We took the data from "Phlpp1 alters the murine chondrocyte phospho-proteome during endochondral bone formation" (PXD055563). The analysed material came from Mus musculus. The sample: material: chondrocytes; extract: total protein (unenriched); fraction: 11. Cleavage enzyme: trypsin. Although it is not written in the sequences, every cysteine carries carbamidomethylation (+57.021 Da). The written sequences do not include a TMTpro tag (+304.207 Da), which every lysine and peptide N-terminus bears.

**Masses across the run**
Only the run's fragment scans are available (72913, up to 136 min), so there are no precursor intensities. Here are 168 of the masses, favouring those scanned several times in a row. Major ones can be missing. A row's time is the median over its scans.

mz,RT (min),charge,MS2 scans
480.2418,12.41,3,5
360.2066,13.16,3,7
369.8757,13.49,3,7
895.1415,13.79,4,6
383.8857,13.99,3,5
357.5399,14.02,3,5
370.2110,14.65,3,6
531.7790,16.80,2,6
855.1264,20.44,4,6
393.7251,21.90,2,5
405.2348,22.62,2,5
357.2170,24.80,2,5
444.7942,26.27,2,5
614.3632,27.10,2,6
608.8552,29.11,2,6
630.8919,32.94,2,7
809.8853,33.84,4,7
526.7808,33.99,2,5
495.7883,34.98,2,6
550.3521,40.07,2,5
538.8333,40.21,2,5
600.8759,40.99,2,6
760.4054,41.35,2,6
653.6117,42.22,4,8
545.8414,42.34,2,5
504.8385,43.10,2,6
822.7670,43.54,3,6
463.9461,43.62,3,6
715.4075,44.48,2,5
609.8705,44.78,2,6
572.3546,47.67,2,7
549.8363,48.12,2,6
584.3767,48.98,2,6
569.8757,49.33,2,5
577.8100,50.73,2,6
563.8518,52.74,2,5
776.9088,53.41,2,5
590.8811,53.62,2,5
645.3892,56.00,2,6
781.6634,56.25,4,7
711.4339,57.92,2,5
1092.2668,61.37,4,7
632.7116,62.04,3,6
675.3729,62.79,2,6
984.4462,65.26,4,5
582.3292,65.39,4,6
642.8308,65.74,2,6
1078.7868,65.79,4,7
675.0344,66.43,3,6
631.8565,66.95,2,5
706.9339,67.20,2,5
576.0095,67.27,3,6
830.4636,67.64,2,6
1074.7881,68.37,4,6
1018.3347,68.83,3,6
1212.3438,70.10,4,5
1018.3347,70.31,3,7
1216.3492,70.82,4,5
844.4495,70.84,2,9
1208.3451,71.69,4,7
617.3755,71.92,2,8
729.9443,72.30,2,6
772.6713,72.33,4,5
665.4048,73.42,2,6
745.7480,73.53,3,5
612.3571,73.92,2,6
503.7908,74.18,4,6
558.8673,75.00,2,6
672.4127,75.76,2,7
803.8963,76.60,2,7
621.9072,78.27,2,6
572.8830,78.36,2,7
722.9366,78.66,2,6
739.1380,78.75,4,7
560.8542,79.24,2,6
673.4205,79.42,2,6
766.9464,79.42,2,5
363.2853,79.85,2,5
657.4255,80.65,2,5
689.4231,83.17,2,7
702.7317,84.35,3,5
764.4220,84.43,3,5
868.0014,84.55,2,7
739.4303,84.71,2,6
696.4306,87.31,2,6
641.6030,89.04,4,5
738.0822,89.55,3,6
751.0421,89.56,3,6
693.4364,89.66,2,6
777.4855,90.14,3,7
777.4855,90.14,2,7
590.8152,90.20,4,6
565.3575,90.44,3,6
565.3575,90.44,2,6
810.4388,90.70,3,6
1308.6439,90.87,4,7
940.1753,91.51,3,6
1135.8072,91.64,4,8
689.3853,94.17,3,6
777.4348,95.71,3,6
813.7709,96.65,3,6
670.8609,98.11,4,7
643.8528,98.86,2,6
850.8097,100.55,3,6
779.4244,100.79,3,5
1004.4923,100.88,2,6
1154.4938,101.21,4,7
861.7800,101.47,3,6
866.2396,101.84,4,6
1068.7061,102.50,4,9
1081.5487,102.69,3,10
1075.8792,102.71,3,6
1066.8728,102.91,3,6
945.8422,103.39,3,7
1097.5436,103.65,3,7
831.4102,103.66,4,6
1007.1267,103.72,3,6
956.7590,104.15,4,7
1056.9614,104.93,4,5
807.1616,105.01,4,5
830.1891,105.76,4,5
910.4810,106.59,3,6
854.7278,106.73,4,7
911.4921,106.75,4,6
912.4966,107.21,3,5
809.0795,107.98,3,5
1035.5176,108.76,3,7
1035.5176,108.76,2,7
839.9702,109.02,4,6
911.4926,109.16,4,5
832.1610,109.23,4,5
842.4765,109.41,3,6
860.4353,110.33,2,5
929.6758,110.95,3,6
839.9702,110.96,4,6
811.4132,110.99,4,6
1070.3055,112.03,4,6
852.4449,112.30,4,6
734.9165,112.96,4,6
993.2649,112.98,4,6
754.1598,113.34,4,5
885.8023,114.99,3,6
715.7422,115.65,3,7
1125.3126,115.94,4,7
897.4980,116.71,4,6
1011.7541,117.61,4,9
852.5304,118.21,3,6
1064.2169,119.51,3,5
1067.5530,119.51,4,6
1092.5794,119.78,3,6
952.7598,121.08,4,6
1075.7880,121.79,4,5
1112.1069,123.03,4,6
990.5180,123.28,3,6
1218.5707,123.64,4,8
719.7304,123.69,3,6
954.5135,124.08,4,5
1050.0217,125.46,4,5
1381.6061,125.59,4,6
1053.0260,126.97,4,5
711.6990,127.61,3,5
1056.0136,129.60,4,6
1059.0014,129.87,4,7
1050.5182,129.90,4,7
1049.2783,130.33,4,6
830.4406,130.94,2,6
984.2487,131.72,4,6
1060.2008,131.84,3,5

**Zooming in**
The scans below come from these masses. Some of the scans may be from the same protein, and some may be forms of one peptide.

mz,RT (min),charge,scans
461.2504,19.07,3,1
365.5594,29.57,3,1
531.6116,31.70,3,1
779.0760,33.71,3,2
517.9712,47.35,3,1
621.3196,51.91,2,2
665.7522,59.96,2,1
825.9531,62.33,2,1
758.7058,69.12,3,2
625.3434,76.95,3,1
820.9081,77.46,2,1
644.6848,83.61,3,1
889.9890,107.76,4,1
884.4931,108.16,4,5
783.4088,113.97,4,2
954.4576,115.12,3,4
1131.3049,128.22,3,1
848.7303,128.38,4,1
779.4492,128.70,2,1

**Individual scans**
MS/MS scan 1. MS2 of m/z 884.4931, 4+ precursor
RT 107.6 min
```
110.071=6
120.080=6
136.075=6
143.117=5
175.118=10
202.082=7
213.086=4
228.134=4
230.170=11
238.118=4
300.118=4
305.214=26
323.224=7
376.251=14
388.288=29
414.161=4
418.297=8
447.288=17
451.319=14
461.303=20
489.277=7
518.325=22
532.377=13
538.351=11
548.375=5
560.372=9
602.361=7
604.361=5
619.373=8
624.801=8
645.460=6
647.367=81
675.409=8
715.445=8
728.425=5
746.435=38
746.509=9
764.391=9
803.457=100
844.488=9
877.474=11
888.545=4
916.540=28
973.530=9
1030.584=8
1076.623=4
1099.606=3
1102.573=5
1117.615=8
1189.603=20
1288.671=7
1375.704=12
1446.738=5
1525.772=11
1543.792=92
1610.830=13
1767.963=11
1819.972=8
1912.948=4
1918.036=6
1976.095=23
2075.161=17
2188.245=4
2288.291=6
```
Assignments:
y1 +R	175.118
y4 +NSI	489.277
y5 +L	602.361
y6 +L	715.445
y7 +E	844.488
y8 +E	973.530
y9 +E	1102.573
y10 +S	1189.603
y11 +V	1288.671
y12 +S	1375.704
y13 +A	1446.738
y14 +P	1543.792
y15 +K	1976.095
y16 +V	2075.161
y17 +I	2188.245
b1 +A	376.251
b2 +A	447.288
b3 +A	518.325
b4 +E	647.367
b5 +V	746.435
b6 +G	803.457
b7 +I	916.540
b8 +N	1030.584
b9 +S	1117.615
y14-H2O	1525.772
b5-H2O	728.425
b9-H2O	1099.606
a4	619.373
a7	888.545
NS internal	202.082
IN internal	228.134
VK internal	532.377
IVK internal	645.460
TIVK internal	746.509
cleaved tag	305.214
First choice: AAAEVGINSETIVKPASVSEEELLNSIR - confident, 99%

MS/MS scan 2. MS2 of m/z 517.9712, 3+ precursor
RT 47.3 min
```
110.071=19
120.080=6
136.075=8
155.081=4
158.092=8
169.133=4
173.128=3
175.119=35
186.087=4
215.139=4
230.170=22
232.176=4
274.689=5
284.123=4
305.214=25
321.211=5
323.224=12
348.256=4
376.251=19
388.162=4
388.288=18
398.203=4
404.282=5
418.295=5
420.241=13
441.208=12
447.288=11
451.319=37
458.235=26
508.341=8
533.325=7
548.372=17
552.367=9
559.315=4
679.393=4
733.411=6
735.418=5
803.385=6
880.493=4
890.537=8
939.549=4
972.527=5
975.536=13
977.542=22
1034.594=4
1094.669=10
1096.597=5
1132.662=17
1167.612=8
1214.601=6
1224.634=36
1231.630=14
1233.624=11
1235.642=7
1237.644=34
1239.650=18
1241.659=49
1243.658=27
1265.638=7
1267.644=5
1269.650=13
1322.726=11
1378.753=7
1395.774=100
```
Assignments:
y1 +R	175.119
y4 +PGE	458.235
y5 +K	890.537
y7 +LE	1132.662
b1 +D	420.241
b2 +L	533.325
b4 +EK	1094.669
y1-NH3	158.092
y4-NH3	441.208
cleaved tag	305.214
First choice: DLEKPGER - confident, 99%

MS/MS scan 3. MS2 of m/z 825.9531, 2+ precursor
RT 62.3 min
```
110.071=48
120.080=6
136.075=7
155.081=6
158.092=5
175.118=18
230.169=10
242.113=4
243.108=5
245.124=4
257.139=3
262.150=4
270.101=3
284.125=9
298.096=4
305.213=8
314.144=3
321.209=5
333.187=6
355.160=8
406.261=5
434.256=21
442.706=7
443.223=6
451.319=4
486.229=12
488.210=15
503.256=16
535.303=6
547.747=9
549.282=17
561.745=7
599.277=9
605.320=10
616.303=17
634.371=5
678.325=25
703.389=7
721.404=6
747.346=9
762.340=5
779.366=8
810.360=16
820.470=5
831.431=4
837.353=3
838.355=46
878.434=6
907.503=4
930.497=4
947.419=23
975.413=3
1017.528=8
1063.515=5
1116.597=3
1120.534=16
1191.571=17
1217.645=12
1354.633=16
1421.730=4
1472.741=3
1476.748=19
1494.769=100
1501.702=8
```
Assignments:
y1 +R	175.118
y2 +S	262.150
y5 +PGS	503.256
y8 +SLQ	831.431
y9 +V	930.497
y10 +S	1017.528
y11 +V	1116.597
y12 +T	1217.645
b1 +E	434.256
b2 +T	535.303
b3 +V	634.371
b4 +S	721.404
b5 +V	820.470
b6 +S	907.503
y1-NH3	158.092
y2-NH3	245.124
y5-NH3	486.229
b4-H2O	703.389
a1	406.261
PGS internal	242.113
cleaved tag	305.213
First choice: ETVSVSLQPGSSR - confident, 99%

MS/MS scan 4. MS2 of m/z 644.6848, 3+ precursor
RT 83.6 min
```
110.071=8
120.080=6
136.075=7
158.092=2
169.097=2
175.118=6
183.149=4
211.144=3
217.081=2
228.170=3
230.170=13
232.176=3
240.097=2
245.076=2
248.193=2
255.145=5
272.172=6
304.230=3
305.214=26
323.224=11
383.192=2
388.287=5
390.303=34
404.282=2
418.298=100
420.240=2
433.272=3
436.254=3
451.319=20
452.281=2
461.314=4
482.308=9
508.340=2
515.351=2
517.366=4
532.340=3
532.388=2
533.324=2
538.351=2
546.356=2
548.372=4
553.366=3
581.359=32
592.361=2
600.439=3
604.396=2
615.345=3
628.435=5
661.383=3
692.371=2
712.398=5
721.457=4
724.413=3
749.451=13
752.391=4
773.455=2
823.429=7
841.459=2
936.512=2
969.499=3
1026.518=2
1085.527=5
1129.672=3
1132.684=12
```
Assignments:
y1 +R	175.118
y2 +P	272.172
y4 +PL	482.308
y6 +ET	712.398
y8 +EQ	969.499
b1 +L	418.298
b2 +Y	581.359
b4 +PA	749.451
y1-NH3	158.092
y2-NH3	255.145
y7-NH3	823.429
a1	390.303
a2	553.366
a4	721.457
PA internal	169.097
PL-CO internal	183.149
PL internal	211.144
DE-CO internal	217.081
DE internal	245.076
PAVD internal	383.192
imm Y	136.075
cleaved tag	305.214
First choice: LYPAVDEQETPLPR - confident, 99%

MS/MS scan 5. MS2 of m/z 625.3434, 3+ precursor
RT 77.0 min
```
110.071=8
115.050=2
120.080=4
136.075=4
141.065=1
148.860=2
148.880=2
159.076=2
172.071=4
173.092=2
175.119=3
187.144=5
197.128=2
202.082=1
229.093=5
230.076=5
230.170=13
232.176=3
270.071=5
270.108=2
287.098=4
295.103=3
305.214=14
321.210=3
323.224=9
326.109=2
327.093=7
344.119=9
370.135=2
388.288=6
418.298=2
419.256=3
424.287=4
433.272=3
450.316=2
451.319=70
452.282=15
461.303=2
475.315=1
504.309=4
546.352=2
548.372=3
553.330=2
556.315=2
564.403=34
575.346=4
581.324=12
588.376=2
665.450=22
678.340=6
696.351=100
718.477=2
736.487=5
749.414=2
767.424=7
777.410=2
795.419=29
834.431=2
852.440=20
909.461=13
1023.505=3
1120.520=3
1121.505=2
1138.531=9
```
Assignments:
y1 +K	451.319
y2 +L	564.403
y3 +T	665.450
y4 +A	736.487
b1 +F	452.282
b2 +E	581.324
b3 +D	696.351
b4 +V	795.419
b5 +G	852.440
b6 +G	909.461
b7 +N	1023.505
b8 +D	1138.531
y4-H2O	718.477
b3-H2O	678.340
b4-H2O	777.410
b5-H2O	834.431
b8-H2O	1120.520
b8-NH3	1121.505
a1	424.287
a2	553.330
a4	767.424
GG internal	115.050
GN internal	172.071
AT internal	173.092
ND-CO internal	202.082
GGN internal	229.093
ND internal	230.076
GND internal	287.098
GGND internal	344.119
imm F	120.080
cleaved tag	305.214
First choice: FEDVGGNDATLK - confident, 99%

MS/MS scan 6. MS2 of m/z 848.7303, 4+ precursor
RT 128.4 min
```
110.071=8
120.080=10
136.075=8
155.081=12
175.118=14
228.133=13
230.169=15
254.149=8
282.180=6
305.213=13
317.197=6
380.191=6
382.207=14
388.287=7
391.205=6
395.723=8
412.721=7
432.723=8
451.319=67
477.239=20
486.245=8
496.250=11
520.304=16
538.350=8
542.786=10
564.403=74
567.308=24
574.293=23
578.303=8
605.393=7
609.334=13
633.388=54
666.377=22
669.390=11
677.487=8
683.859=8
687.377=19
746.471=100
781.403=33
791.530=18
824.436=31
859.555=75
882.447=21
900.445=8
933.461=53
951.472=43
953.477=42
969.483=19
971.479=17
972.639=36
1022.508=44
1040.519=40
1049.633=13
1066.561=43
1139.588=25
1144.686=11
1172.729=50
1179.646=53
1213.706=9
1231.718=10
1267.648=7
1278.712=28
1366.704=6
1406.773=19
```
Assignments:
y1 +K	451.319
y2 +L	564.403
y3 +I	677.487
y4 +N	791.530
y8	1172.729
b2 +TN	520.304
b3 +I	633.388
b4 +I	746.471
b5 +L	859.555
b6 +L	972.639
b8 +GD	1144.686
b9 +S	1231.718
b9-H2O	1213.706
a3	605.393
GVP internal	254.149
PGVQ internal	382.207
PGVQN internal	496.250
PGVQNI internal	609.334
cleaved tag	305.213
First choice: TNIILLGDSIGDLTM[+15.9949]ADGVPGVQNILK - confident, 99%

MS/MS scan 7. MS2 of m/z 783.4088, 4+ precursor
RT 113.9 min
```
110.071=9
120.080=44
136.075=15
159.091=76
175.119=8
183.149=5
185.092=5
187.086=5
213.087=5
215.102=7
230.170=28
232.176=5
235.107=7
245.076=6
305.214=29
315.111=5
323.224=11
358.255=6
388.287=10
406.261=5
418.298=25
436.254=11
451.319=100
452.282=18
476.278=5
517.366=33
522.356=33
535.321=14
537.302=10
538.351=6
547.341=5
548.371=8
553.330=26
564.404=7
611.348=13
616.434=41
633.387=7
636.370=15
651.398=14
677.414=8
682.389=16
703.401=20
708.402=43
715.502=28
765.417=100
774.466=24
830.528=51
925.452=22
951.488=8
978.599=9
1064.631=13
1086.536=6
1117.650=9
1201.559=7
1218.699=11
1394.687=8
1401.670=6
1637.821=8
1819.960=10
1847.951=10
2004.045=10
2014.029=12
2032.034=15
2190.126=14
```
Assignments:
y1 +K	451.319
y2 +A	522.356
y3 +E	651.398
b1 +F	452.282
b2 +T	553.330
b5 +PDW	951.488
b9	1394.687
b11 +SR	1637.821
b13 +PL	1847.951
b15 +PS	2032.034
y3-H2O	633.387
b2-H2O	535.321
b15-H2O	2014.029
a13	1819.960
a15	2004.045
PS internal	185.092
PD internal	213.087
DE internal	245.076
imm F	120.080
imm W	159.091
cleaved tag	305.214
First choice: FTPDWQSLDSRPLPSWFDEAK - confident, 99%
Apparently also in the isolation window: LVVVDFSATWCGPCK/3 at m/z 783.09, with b2 517.366, y2 611.348, b3 616.434, y3 708.402, b4 715.502, b5 830.528, y5 925.452, b7 1064.631

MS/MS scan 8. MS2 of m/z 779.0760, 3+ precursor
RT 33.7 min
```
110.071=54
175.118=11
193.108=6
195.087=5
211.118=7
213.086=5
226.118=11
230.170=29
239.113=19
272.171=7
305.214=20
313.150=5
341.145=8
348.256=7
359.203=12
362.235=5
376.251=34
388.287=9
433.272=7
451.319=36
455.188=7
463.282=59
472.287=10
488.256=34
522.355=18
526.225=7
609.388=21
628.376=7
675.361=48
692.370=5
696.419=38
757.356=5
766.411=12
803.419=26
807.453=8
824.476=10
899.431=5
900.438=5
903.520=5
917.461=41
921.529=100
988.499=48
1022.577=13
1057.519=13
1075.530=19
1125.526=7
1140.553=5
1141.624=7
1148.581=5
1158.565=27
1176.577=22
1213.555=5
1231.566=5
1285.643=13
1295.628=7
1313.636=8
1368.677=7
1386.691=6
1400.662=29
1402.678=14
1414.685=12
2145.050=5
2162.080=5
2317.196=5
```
Assignments:
y1 +K	451.319
y2 +A	522.355
y3 +S	609.388
y4 +S	696.419
y5 +Q	824.476
y6 +P	921.529
y7 +T	1022.577
b1 +A	376.251
b2 +S	463.282
b4 +PD	675.361
b5 +Q	803.419
b6 +N	917.461
b7 +A	988.499
b8 +S	1075.530
b9 +T	1176.577
b10 +H	1313.636
b11 +T	1414.685
y5-NH3	807.453
y6-H2O	903.520
y8-H2O	1141.624
b6-NH3	900.438
b8-H2O	1057.519
b9-H2O	1158.565
b10-H2O	1295.628
a1	348.256
a9	1148.581
a10	1285.643
a11	1386.691
TH-CO internal	211.118
PD internal	213.086
PQ internal	226.118
TH internal	239.113
PQS internal	313.150
PDQ internal	341.145
PDQN internal	455.188
PDQNA internal	526.225
imm H	110.071
cleaved tag	305.214
First choice: ASPDQNASTHTPQSSAK - confident, 99%

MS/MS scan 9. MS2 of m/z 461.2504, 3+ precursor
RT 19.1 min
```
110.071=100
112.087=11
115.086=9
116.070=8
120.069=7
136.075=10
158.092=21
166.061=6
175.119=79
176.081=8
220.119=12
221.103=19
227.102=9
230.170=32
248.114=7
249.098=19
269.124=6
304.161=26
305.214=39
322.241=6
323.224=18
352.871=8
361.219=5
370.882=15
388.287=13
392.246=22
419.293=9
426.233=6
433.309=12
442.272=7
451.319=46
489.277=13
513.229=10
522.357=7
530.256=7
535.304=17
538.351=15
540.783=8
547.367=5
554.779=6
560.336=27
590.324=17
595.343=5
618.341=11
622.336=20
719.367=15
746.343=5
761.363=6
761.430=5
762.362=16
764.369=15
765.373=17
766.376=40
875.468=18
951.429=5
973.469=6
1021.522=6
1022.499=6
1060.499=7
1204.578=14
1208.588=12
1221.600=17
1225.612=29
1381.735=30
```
Assignments:
y1 +R	175.119
y3 +SV	361.219
y5 +GA	489.277
y6 +T	590.324
y7 +E	719.367
y8 +R	875.468
b1 +S	392.246
b7	1021.522
b8++ +S	554.779
y1-NH3	158.092
y9-NH3	973.469
p	1381.735
imm R-NH3	112.087
cleaved tag	305.214
First choice: SDRETGASVR - confident, 99%

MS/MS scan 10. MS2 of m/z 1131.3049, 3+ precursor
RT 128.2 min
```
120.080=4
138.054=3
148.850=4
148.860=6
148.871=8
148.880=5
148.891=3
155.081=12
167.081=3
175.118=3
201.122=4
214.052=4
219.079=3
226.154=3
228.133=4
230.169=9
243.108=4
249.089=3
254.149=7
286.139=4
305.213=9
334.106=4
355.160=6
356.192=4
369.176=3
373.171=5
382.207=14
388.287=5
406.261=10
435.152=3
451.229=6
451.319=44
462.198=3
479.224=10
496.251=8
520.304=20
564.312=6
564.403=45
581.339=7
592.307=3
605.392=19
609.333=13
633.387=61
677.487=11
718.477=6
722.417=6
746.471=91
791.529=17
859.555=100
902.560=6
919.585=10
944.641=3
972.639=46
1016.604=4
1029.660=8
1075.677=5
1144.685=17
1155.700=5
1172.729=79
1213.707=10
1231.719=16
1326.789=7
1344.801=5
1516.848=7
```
Same neutral mass as scan 6, at another charge and at about the same time. The peaks in common include scan 6's b6, b8, b9, y1, y2, y3, y4 and y8.
Assignments:
y1 +K	451.319
y2 +L	564.403
y3 +I	677.487
y4 +N	791.529
y5 +Q	919.585
y7 +GV	1075.677
y8 +P	1172.729
b1 +T	406.261
b2 +N	520.304
b3 +I	633.387
b4 +I	746.471
b5 +L	859.555
b6 +L	972.639
b7 +G	1029.660
b8 +D	1144.685
b9 +S	1231.719
b10 +I	1344.801
b12 +GD	1516.848
y5-NH3	902.560
y8-NH3	1155.700
b9-H2O	1213.707
b10-H2O	1326.789
a3	605.392
a4	718.477
a6	944.641
PG internal	155.081
SI internal	201.122
M[+15.9949]A internal	219.079
NI internal	228.133
QN internal	243.108
TM[+15.9949] internal	249.089
GVP internal	254.149
LGD internal	286.139
M[+15.9949]AD internal	334.106
QNI internal	356.192
DGVP internal	369.176
LGDS internal	373.171
PGVQ internal	382.207
TM[+15.9949]AD internal	435.152
PGVQN internal	496.251
PGVQNI internal	609.333
cleaved tag	305.213
First choice: TNIILLGDSIGDLTM[+15.9949]ADGVPGVQNILK - confident, 99%

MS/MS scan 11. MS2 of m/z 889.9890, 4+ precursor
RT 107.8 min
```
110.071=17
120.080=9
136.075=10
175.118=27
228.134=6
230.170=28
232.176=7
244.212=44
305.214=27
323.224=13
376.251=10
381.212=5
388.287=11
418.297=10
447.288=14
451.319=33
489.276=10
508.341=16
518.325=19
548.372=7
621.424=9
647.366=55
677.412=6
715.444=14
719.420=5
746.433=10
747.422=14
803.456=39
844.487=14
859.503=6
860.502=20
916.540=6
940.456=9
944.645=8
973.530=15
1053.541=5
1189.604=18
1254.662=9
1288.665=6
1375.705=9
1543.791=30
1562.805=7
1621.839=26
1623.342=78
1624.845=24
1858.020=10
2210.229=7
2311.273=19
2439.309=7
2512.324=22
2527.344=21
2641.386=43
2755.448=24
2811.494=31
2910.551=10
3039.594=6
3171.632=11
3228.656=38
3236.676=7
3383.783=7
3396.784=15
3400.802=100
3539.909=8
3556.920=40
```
Assignments: no assignments
First choice: unassigned

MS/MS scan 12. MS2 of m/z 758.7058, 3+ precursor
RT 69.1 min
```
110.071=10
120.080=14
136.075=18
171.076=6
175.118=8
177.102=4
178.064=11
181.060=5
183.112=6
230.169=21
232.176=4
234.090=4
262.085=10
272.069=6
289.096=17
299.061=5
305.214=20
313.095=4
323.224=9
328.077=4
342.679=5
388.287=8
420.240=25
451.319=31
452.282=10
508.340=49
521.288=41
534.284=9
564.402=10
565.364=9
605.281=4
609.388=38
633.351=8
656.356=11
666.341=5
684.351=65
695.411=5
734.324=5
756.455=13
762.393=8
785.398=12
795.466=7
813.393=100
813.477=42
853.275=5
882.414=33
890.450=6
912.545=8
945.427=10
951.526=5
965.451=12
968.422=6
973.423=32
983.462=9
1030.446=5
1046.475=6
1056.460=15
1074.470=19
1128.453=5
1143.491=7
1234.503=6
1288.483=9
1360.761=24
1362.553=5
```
Assignments:
y1 +K	451.319
y2 +G	508.340
y3 +T	609.388
y4 +F	756.455
y5 +G	813.477
y6 +V	912.545
b1 +D	420.240
b2 +T	521.288
b3 +Y	684.351
b4 +E	813.393
b5 +C	973.423
b6 +T	1074.470
b7 +C	1234.503
b8 +Q	1362.553
y5-H2O	795.466
b3-H2O	666.341
b6-H2O	1056.460
a3	656.356
a4	785.398
a5	945.427
a6	1046.475
CT-CO internal	234.090
CT internal	262.085
CQ internal	289.096
imm F	120.080
imm Y	136.075
cleaved tag	305.214
First choice: DTYECTCQVGFTGK - confident, 99%

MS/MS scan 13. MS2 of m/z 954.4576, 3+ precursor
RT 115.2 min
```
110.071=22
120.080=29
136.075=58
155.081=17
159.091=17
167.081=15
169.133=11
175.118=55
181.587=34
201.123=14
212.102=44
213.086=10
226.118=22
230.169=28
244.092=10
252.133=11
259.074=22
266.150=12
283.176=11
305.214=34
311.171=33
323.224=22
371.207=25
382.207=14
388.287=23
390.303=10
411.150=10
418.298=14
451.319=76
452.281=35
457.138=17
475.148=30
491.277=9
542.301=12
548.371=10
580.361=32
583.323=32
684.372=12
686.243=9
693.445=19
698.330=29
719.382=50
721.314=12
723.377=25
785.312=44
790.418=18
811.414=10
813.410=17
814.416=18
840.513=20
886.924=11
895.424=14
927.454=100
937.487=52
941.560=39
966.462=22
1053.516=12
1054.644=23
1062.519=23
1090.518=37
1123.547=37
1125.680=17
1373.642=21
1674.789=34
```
Assignments:
y1 +R	175.118
y6	719.382
y7 +A	790.418
y8 +F	937.487
y10 +AD	1123.547
y12 +SY	1373.642
y15 +PGF	1674.789
b1 +F	452.281
b2 +M	583.323
b3 +T	684.372
b4 +E	813.410
b5 +N	927.454
b6 +Y	1090.518
a6	1062.519
PPG internal	252.133
imm F	120.080
imm Y	136.075
cleaved tag	305.214
First choice: FMTENYPPGFSYADFAPQFTAR - confident, 99%

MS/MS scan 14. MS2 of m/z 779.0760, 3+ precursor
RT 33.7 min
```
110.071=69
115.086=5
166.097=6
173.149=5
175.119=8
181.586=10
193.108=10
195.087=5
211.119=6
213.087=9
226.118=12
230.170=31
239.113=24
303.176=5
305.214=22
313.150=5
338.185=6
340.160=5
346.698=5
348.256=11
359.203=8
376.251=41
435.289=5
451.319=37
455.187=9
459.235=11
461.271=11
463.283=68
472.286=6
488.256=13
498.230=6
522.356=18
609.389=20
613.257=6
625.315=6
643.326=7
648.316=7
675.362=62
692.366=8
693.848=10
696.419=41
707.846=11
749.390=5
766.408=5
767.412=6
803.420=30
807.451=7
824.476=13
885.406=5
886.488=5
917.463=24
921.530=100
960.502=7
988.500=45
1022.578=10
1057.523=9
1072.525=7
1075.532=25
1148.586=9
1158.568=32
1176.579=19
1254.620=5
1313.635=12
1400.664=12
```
Same precursor as scan 8 and at about the same time. Shared peaks include that scan's b10, y1, y2, y3, y4, y5, y6 and y7.
Assignments:
y1 +K	451.319
y2 +A	522.356
y3 +S	609.389
y4 +S	696.419
y5 +Q	824.476
y6 +P	921.530
y6++	461.271
y7 +T	1022.578
b1 +A	376.251
b2 +S	463.283
b4 +PD	675.362
b5 +Q	803.420
b6 +N	917.463
b7 +A	988.500
b8 +S	1075.532
b9 +T	1176.579
b10 +H	1313.635
b11++ +T	707.846
y5-NH3	807.451
b8-H2O	1057.523
b9-H2O	1158.568
b10-H2O++	648.316
a1	348.256
a2	435.289
a7	960.502
a9	1148.586
TH-CO internal	211.119
PD internal	213.087
PQ internal	226.118
TH internal	239.113
PQS internal	313.150
THT internal	340.160
PDQN internal	455.187
PDQNAS internal	613.257
imm H	110.071
cleaved tag	305.214
First choice: ASPDQNASTHTPQSSAK - confident, 99%

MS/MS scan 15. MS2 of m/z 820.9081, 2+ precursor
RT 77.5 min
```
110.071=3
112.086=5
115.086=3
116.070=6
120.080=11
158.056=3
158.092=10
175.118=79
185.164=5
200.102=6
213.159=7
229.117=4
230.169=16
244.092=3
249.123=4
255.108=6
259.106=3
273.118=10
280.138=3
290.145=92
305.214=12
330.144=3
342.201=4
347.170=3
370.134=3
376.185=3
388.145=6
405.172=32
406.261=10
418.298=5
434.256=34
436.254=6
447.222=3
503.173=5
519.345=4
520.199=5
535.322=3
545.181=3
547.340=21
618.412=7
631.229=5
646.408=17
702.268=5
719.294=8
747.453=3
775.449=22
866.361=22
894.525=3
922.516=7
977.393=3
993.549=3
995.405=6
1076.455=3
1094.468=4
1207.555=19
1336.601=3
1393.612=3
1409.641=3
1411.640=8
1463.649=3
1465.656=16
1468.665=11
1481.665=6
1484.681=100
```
Assignments:
y1 +R	175.118
y2 +D	290.145
y3 +D	405.172
y4 +D	520.199
y6 +AQ	719.294
y7 +F	866.361
y8 +E	995.405
y9 +V	1094.468
y10 +L	1207.555
b1 +E	434.256
b2 +L	547.340
b3 +V	646.408
b4 +E	775.449
b5 +F	922.516
b6 +A	993.549
y1-NH3	158.092
y2-NH3	273.118
y3-NH3	388.145
y4-NH3	503.173
y5-NH3	631.229
y6-NH3	702.268
y8-H2O	977.393
y9-H2O	1076.455
a1	406.261
a2	519.345
a3	618.412
a4	747.453
a5	894.525
LV-CO internal	185.164
AQ internal	200.102
LV internal	213.159
VE internal	229.117
QD internal	244.092
LVE internal	342.201
FAQ internal	347.170
VEF internal	376.185
VEFA internal	447.222
imm R-NH3	112.086
imm F	120.080
cleaved tag	305.214
First choice: ELVEFAQDDDR - confident, 99%

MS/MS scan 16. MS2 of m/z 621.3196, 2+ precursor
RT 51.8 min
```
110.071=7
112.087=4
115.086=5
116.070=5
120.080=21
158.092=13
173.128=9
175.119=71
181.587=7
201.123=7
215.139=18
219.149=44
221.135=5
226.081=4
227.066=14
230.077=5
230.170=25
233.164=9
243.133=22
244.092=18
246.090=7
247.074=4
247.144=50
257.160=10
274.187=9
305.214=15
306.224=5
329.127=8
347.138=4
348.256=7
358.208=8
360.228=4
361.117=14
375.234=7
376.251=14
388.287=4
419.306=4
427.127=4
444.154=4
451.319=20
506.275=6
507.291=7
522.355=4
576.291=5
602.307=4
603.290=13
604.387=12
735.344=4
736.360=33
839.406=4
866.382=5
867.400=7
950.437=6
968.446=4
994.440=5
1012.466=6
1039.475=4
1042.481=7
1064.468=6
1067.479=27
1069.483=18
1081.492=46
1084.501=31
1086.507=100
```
Assignments:
y1 +R	175.119
y2 +V	274.187
y3 +T	375.234
y4 +M	506.275
y6 +DN	735.344
y7 +M	866.382
b1 +A	376.251
b2 +M	507.291
b4 +DN	736.360
b5 +M	867.400
b6 +T	968.446
y1-NH3	158.092
y2-NH3	257.160
y3-NH3	358.208
y5-H2O	602.307
y5-NH3	603.290
b6-H2O	950.437
a1	348.256
a5	839.406
NMT-H2O internal	329.127
NMT internal	347.138
MDN internal	361.117
imm R-NH3	112.087
cleaved tag	305.214
First choice: AMDNMTVR - confident, 99%

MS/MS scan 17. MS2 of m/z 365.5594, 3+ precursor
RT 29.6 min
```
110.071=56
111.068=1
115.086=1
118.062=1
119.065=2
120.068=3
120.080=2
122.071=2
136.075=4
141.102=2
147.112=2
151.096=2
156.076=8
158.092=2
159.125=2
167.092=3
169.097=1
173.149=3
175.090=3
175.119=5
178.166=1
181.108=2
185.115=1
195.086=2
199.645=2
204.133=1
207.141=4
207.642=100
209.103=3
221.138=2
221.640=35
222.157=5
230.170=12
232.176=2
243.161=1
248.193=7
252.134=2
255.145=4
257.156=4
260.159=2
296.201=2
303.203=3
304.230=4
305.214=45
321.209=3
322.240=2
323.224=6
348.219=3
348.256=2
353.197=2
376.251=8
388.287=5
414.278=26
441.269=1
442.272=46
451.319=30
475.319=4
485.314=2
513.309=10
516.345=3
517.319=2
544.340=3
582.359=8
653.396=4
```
Assignments: no assignments
First choice: no peptide assigned

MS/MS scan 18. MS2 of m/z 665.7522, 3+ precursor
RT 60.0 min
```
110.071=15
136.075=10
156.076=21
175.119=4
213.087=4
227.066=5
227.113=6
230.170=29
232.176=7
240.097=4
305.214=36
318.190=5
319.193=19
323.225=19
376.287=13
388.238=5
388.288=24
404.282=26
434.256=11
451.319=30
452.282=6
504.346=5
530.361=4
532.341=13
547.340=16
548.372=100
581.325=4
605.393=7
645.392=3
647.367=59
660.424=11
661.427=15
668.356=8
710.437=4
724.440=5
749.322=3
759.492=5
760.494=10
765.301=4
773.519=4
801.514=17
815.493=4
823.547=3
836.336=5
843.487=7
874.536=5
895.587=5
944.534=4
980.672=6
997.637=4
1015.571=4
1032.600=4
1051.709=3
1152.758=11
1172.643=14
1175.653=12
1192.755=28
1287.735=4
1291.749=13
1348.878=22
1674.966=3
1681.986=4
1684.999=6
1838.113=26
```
Assignments:
y1 +K	451.319
y2 +P	548.372
y3 +K	980.672
y4 +A	1051.709
y5 +T	1152.758
y7 +PV	1348.878
b1 +V	404.282
b2 +Q	532.341
b3 +D	647.367
b5 +PV	843.487
b6 +T	944.534
b7 +A	1015.571
b8++ +K	724.440
y2-H2O	530.361
a1	376.287
a2	504.346
a5	815.493
TAK internal	605.393
PVTAK internal	801.514
cleaved tag	305.214
First choice: VQDPVTAKPK - confident, 99%

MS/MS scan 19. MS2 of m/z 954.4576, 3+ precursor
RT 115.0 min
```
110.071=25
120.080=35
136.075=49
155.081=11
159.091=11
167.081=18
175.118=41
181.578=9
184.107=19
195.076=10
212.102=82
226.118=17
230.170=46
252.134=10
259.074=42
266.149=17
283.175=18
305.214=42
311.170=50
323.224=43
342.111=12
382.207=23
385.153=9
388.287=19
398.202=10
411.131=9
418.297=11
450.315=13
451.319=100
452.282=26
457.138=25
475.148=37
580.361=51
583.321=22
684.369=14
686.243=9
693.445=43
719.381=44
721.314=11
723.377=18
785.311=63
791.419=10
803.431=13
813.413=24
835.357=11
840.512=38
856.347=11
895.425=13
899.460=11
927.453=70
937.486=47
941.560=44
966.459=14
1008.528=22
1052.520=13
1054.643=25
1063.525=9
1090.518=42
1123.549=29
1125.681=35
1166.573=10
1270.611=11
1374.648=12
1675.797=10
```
Same precursor as scan 13 and at about the same time. The peaks in common include scan 13's b3, b4, b5, b6, y1, y6, y8 and y10.
Assignments:
y1 +R	175.118
y6	719.381
y8 +FA	937.486
y9 +D	1052.520
y10 +A	1123.549
b1 +F	452.282
b2 +M	583.321
b3 +T	684.369
b4 +E	813.413
b5 +N	927.453
b6 +Y	1090.518
a5	899.460
PPG internal	252.134
imm F	120.080
imm Y	136.075
cleaved tag	305.214
First choice: FMTENYPPGFSYADFAPQFTAR - confident, 99%

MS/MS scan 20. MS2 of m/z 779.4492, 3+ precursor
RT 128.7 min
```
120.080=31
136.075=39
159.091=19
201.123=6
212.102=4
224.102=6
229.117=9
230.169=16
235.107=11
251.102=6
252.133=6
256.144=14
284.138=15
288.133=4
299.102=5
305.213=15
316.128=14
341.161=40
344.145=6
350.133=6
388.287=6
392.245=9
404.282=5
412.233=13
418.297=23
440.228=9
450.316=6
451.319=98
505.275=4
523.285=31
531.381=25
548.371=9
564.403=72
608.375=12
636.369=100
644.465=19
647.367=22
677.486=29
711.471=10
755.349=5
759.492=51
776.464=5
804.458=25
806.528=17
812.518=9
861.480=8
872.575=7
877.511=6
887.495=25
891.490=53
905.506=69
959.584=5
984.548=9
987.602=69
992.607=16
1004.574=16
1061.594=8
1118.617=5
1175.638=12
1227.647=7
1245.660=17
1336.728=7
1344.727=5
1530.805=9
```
Assignments:
y1 +K	451.319
y2 +I	564.403
y3 +I	677.486
y4 +E	806.528
y5 +W	992.607
b1 +S	392.245
b2 +M	523.285
b3 +L	636.369
b5 +PA	804.458
b6 +T	905.506
b9 +PWG	1245.660
b10 +V	1344.727
b11 +W	1530.805
b2-H2O	505.275
b6-H2O	887.495
b7-H2O	984.548
b9-H2O	1227.647
a3	608.375
a5	776.464
a6	877.511
PW-CO internal	256.144
PW internal	284.138
WE-CO internal	288.133
WE internal	316.128
PWG internal	341.161
PWGV internal	440.228
PWGVWE internal	755.349
imm W	159.091
cleaved tag	305.213
First choice: SMLPATPWGVWEIIK - confident, 99%

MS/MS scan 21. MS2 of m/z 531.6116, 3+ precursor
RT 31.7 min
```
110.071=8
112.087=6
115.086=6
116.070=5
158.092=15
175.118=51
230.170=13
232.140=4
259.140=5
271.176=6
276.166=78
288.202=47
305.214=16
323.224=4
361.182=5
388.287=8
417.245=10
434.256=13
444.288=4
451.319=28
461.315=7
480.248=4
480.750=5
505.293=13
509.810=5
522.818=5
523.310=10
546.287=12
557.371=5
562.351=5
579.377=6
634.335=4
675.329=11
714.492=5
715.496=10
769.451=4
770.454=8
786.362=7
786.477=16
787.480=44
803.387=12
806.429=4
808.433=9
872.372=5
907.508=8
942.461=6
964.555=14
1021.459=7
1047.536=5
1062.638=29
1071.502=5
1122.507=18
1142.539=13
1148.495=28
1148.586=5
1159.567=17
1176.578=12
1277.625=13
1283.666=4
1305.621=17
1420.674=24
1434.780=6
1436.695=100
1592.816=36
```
Assignments:
y1 +R	175.118
y2 +L	288.202
y3 +E	417.245
y4 +E	546.287
y5 +E	675.329
y6 +Q	803.387
y7++ +R	480.248
y9 +AE	1159.567
b1 +E	434.256
b2 +A	505.293
b3 +E	634.335
b6 +RQE	1047.536
b7 +E	1176.578
b8 +E	1305.621
y1-NH3	158.092
y2-NH3	271.176
y6-NH3	786.362
y7-NH3	942.461
y8-NH3	1071.502
y9-NH3	1142.539
a7	1148.586
a8	1277.625
p	1592.816
imm R-NH3	112.087
cleaved tag	305.214
y7++ isotope	480.750
First choice: EAERQEEELR - confident, 99%

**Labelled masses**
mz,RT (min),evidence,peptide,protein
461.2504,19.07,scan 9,SDRETGASVR,Nvl
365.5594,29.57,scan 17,not assigned,-
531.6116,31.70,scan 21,EAERQEEELR,Cracd
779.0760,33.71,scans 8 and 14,ASPDQNASTHTPQSSAK,Clint1
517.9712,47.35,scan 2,DLEKPGER,Cracd
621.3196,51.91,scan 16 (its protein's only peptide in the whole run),AMDNMTVR,Fdx1 (rests on one peptide)
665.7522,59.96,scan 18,VQDPVTAKPK,Mthfd2
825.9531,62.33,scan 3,ETVSVSLQPGSSR,Cracd
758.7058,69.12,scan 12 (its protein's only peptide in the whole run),DTYECTCQVGFTGK,Notch2 (rests on one peptide)
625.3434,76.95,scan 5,FEDVGGNDATLK,Nvl
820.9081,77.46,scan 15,ELVEFAQDDDR,Clint1
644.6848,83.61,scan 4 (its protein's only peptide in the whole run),LYPAVDEQETPLPR,Ranbp9 (rests on one peptide)
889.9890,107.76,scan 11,not assigned,-
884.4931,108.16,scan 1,AAAEVGINSETIVKPASVSEEELLNSIR,Mthfd2
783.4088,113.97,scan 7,FTPDWQSLDSRPLPSWFDEAK,Fuca1
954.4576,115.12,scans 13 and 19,FMTENYPPGFSYADFAPQFTAR,Fuca1
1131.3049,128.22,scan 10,TNIILLGDSIGDLTM[+15.9949]ADGVPGVQNILK,Nt5c3b
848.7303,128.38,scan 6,TNIILLGDSIGDLTM[+15.9949]ADGVPGVQNILK,Nt5c3b
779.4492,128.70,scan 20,SMLPATPWGVWEIIK,Mthfd2

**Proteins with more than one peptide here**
- Scans 1, 18 and 20: 3 peptides of Bifunctional methylenetetrahydrofolate dehydrogenase/cyclohydrolase, mitochondrial (Mthfd2, P18155). These scans cover residues 91-118, 171-185 and 279-288 of its 350 residues.
- Scans 2, 3 and 21: 3 peptides of Capping protein-inhibiting regulator of actin dynamics (Cracd, Q5PR69). These scans cover residues 413-422, 515-522 and 1183-1195 of its 1291 residues.
- Scans 5 and 9: 2 peptides of Nuclear valosin-containing protein-like (Nvl, Q9DBY8). These scans cover residues 263-274 and 690-699 of its 855 residues.
- Scans 7, 13 and 19: 2 peptides of Tissue alpha-L-fucosidase (Fuca1, Q99LJ1). These scans cover residues 23-43 and 78-99 of its 452 residues.
- Scans 8, 14 and 15: 2 peptides of ENTH domain-containing protein (Clint1, Q3UGL3). These scans cover residues 134-144 and 298-314 of its 623 residues.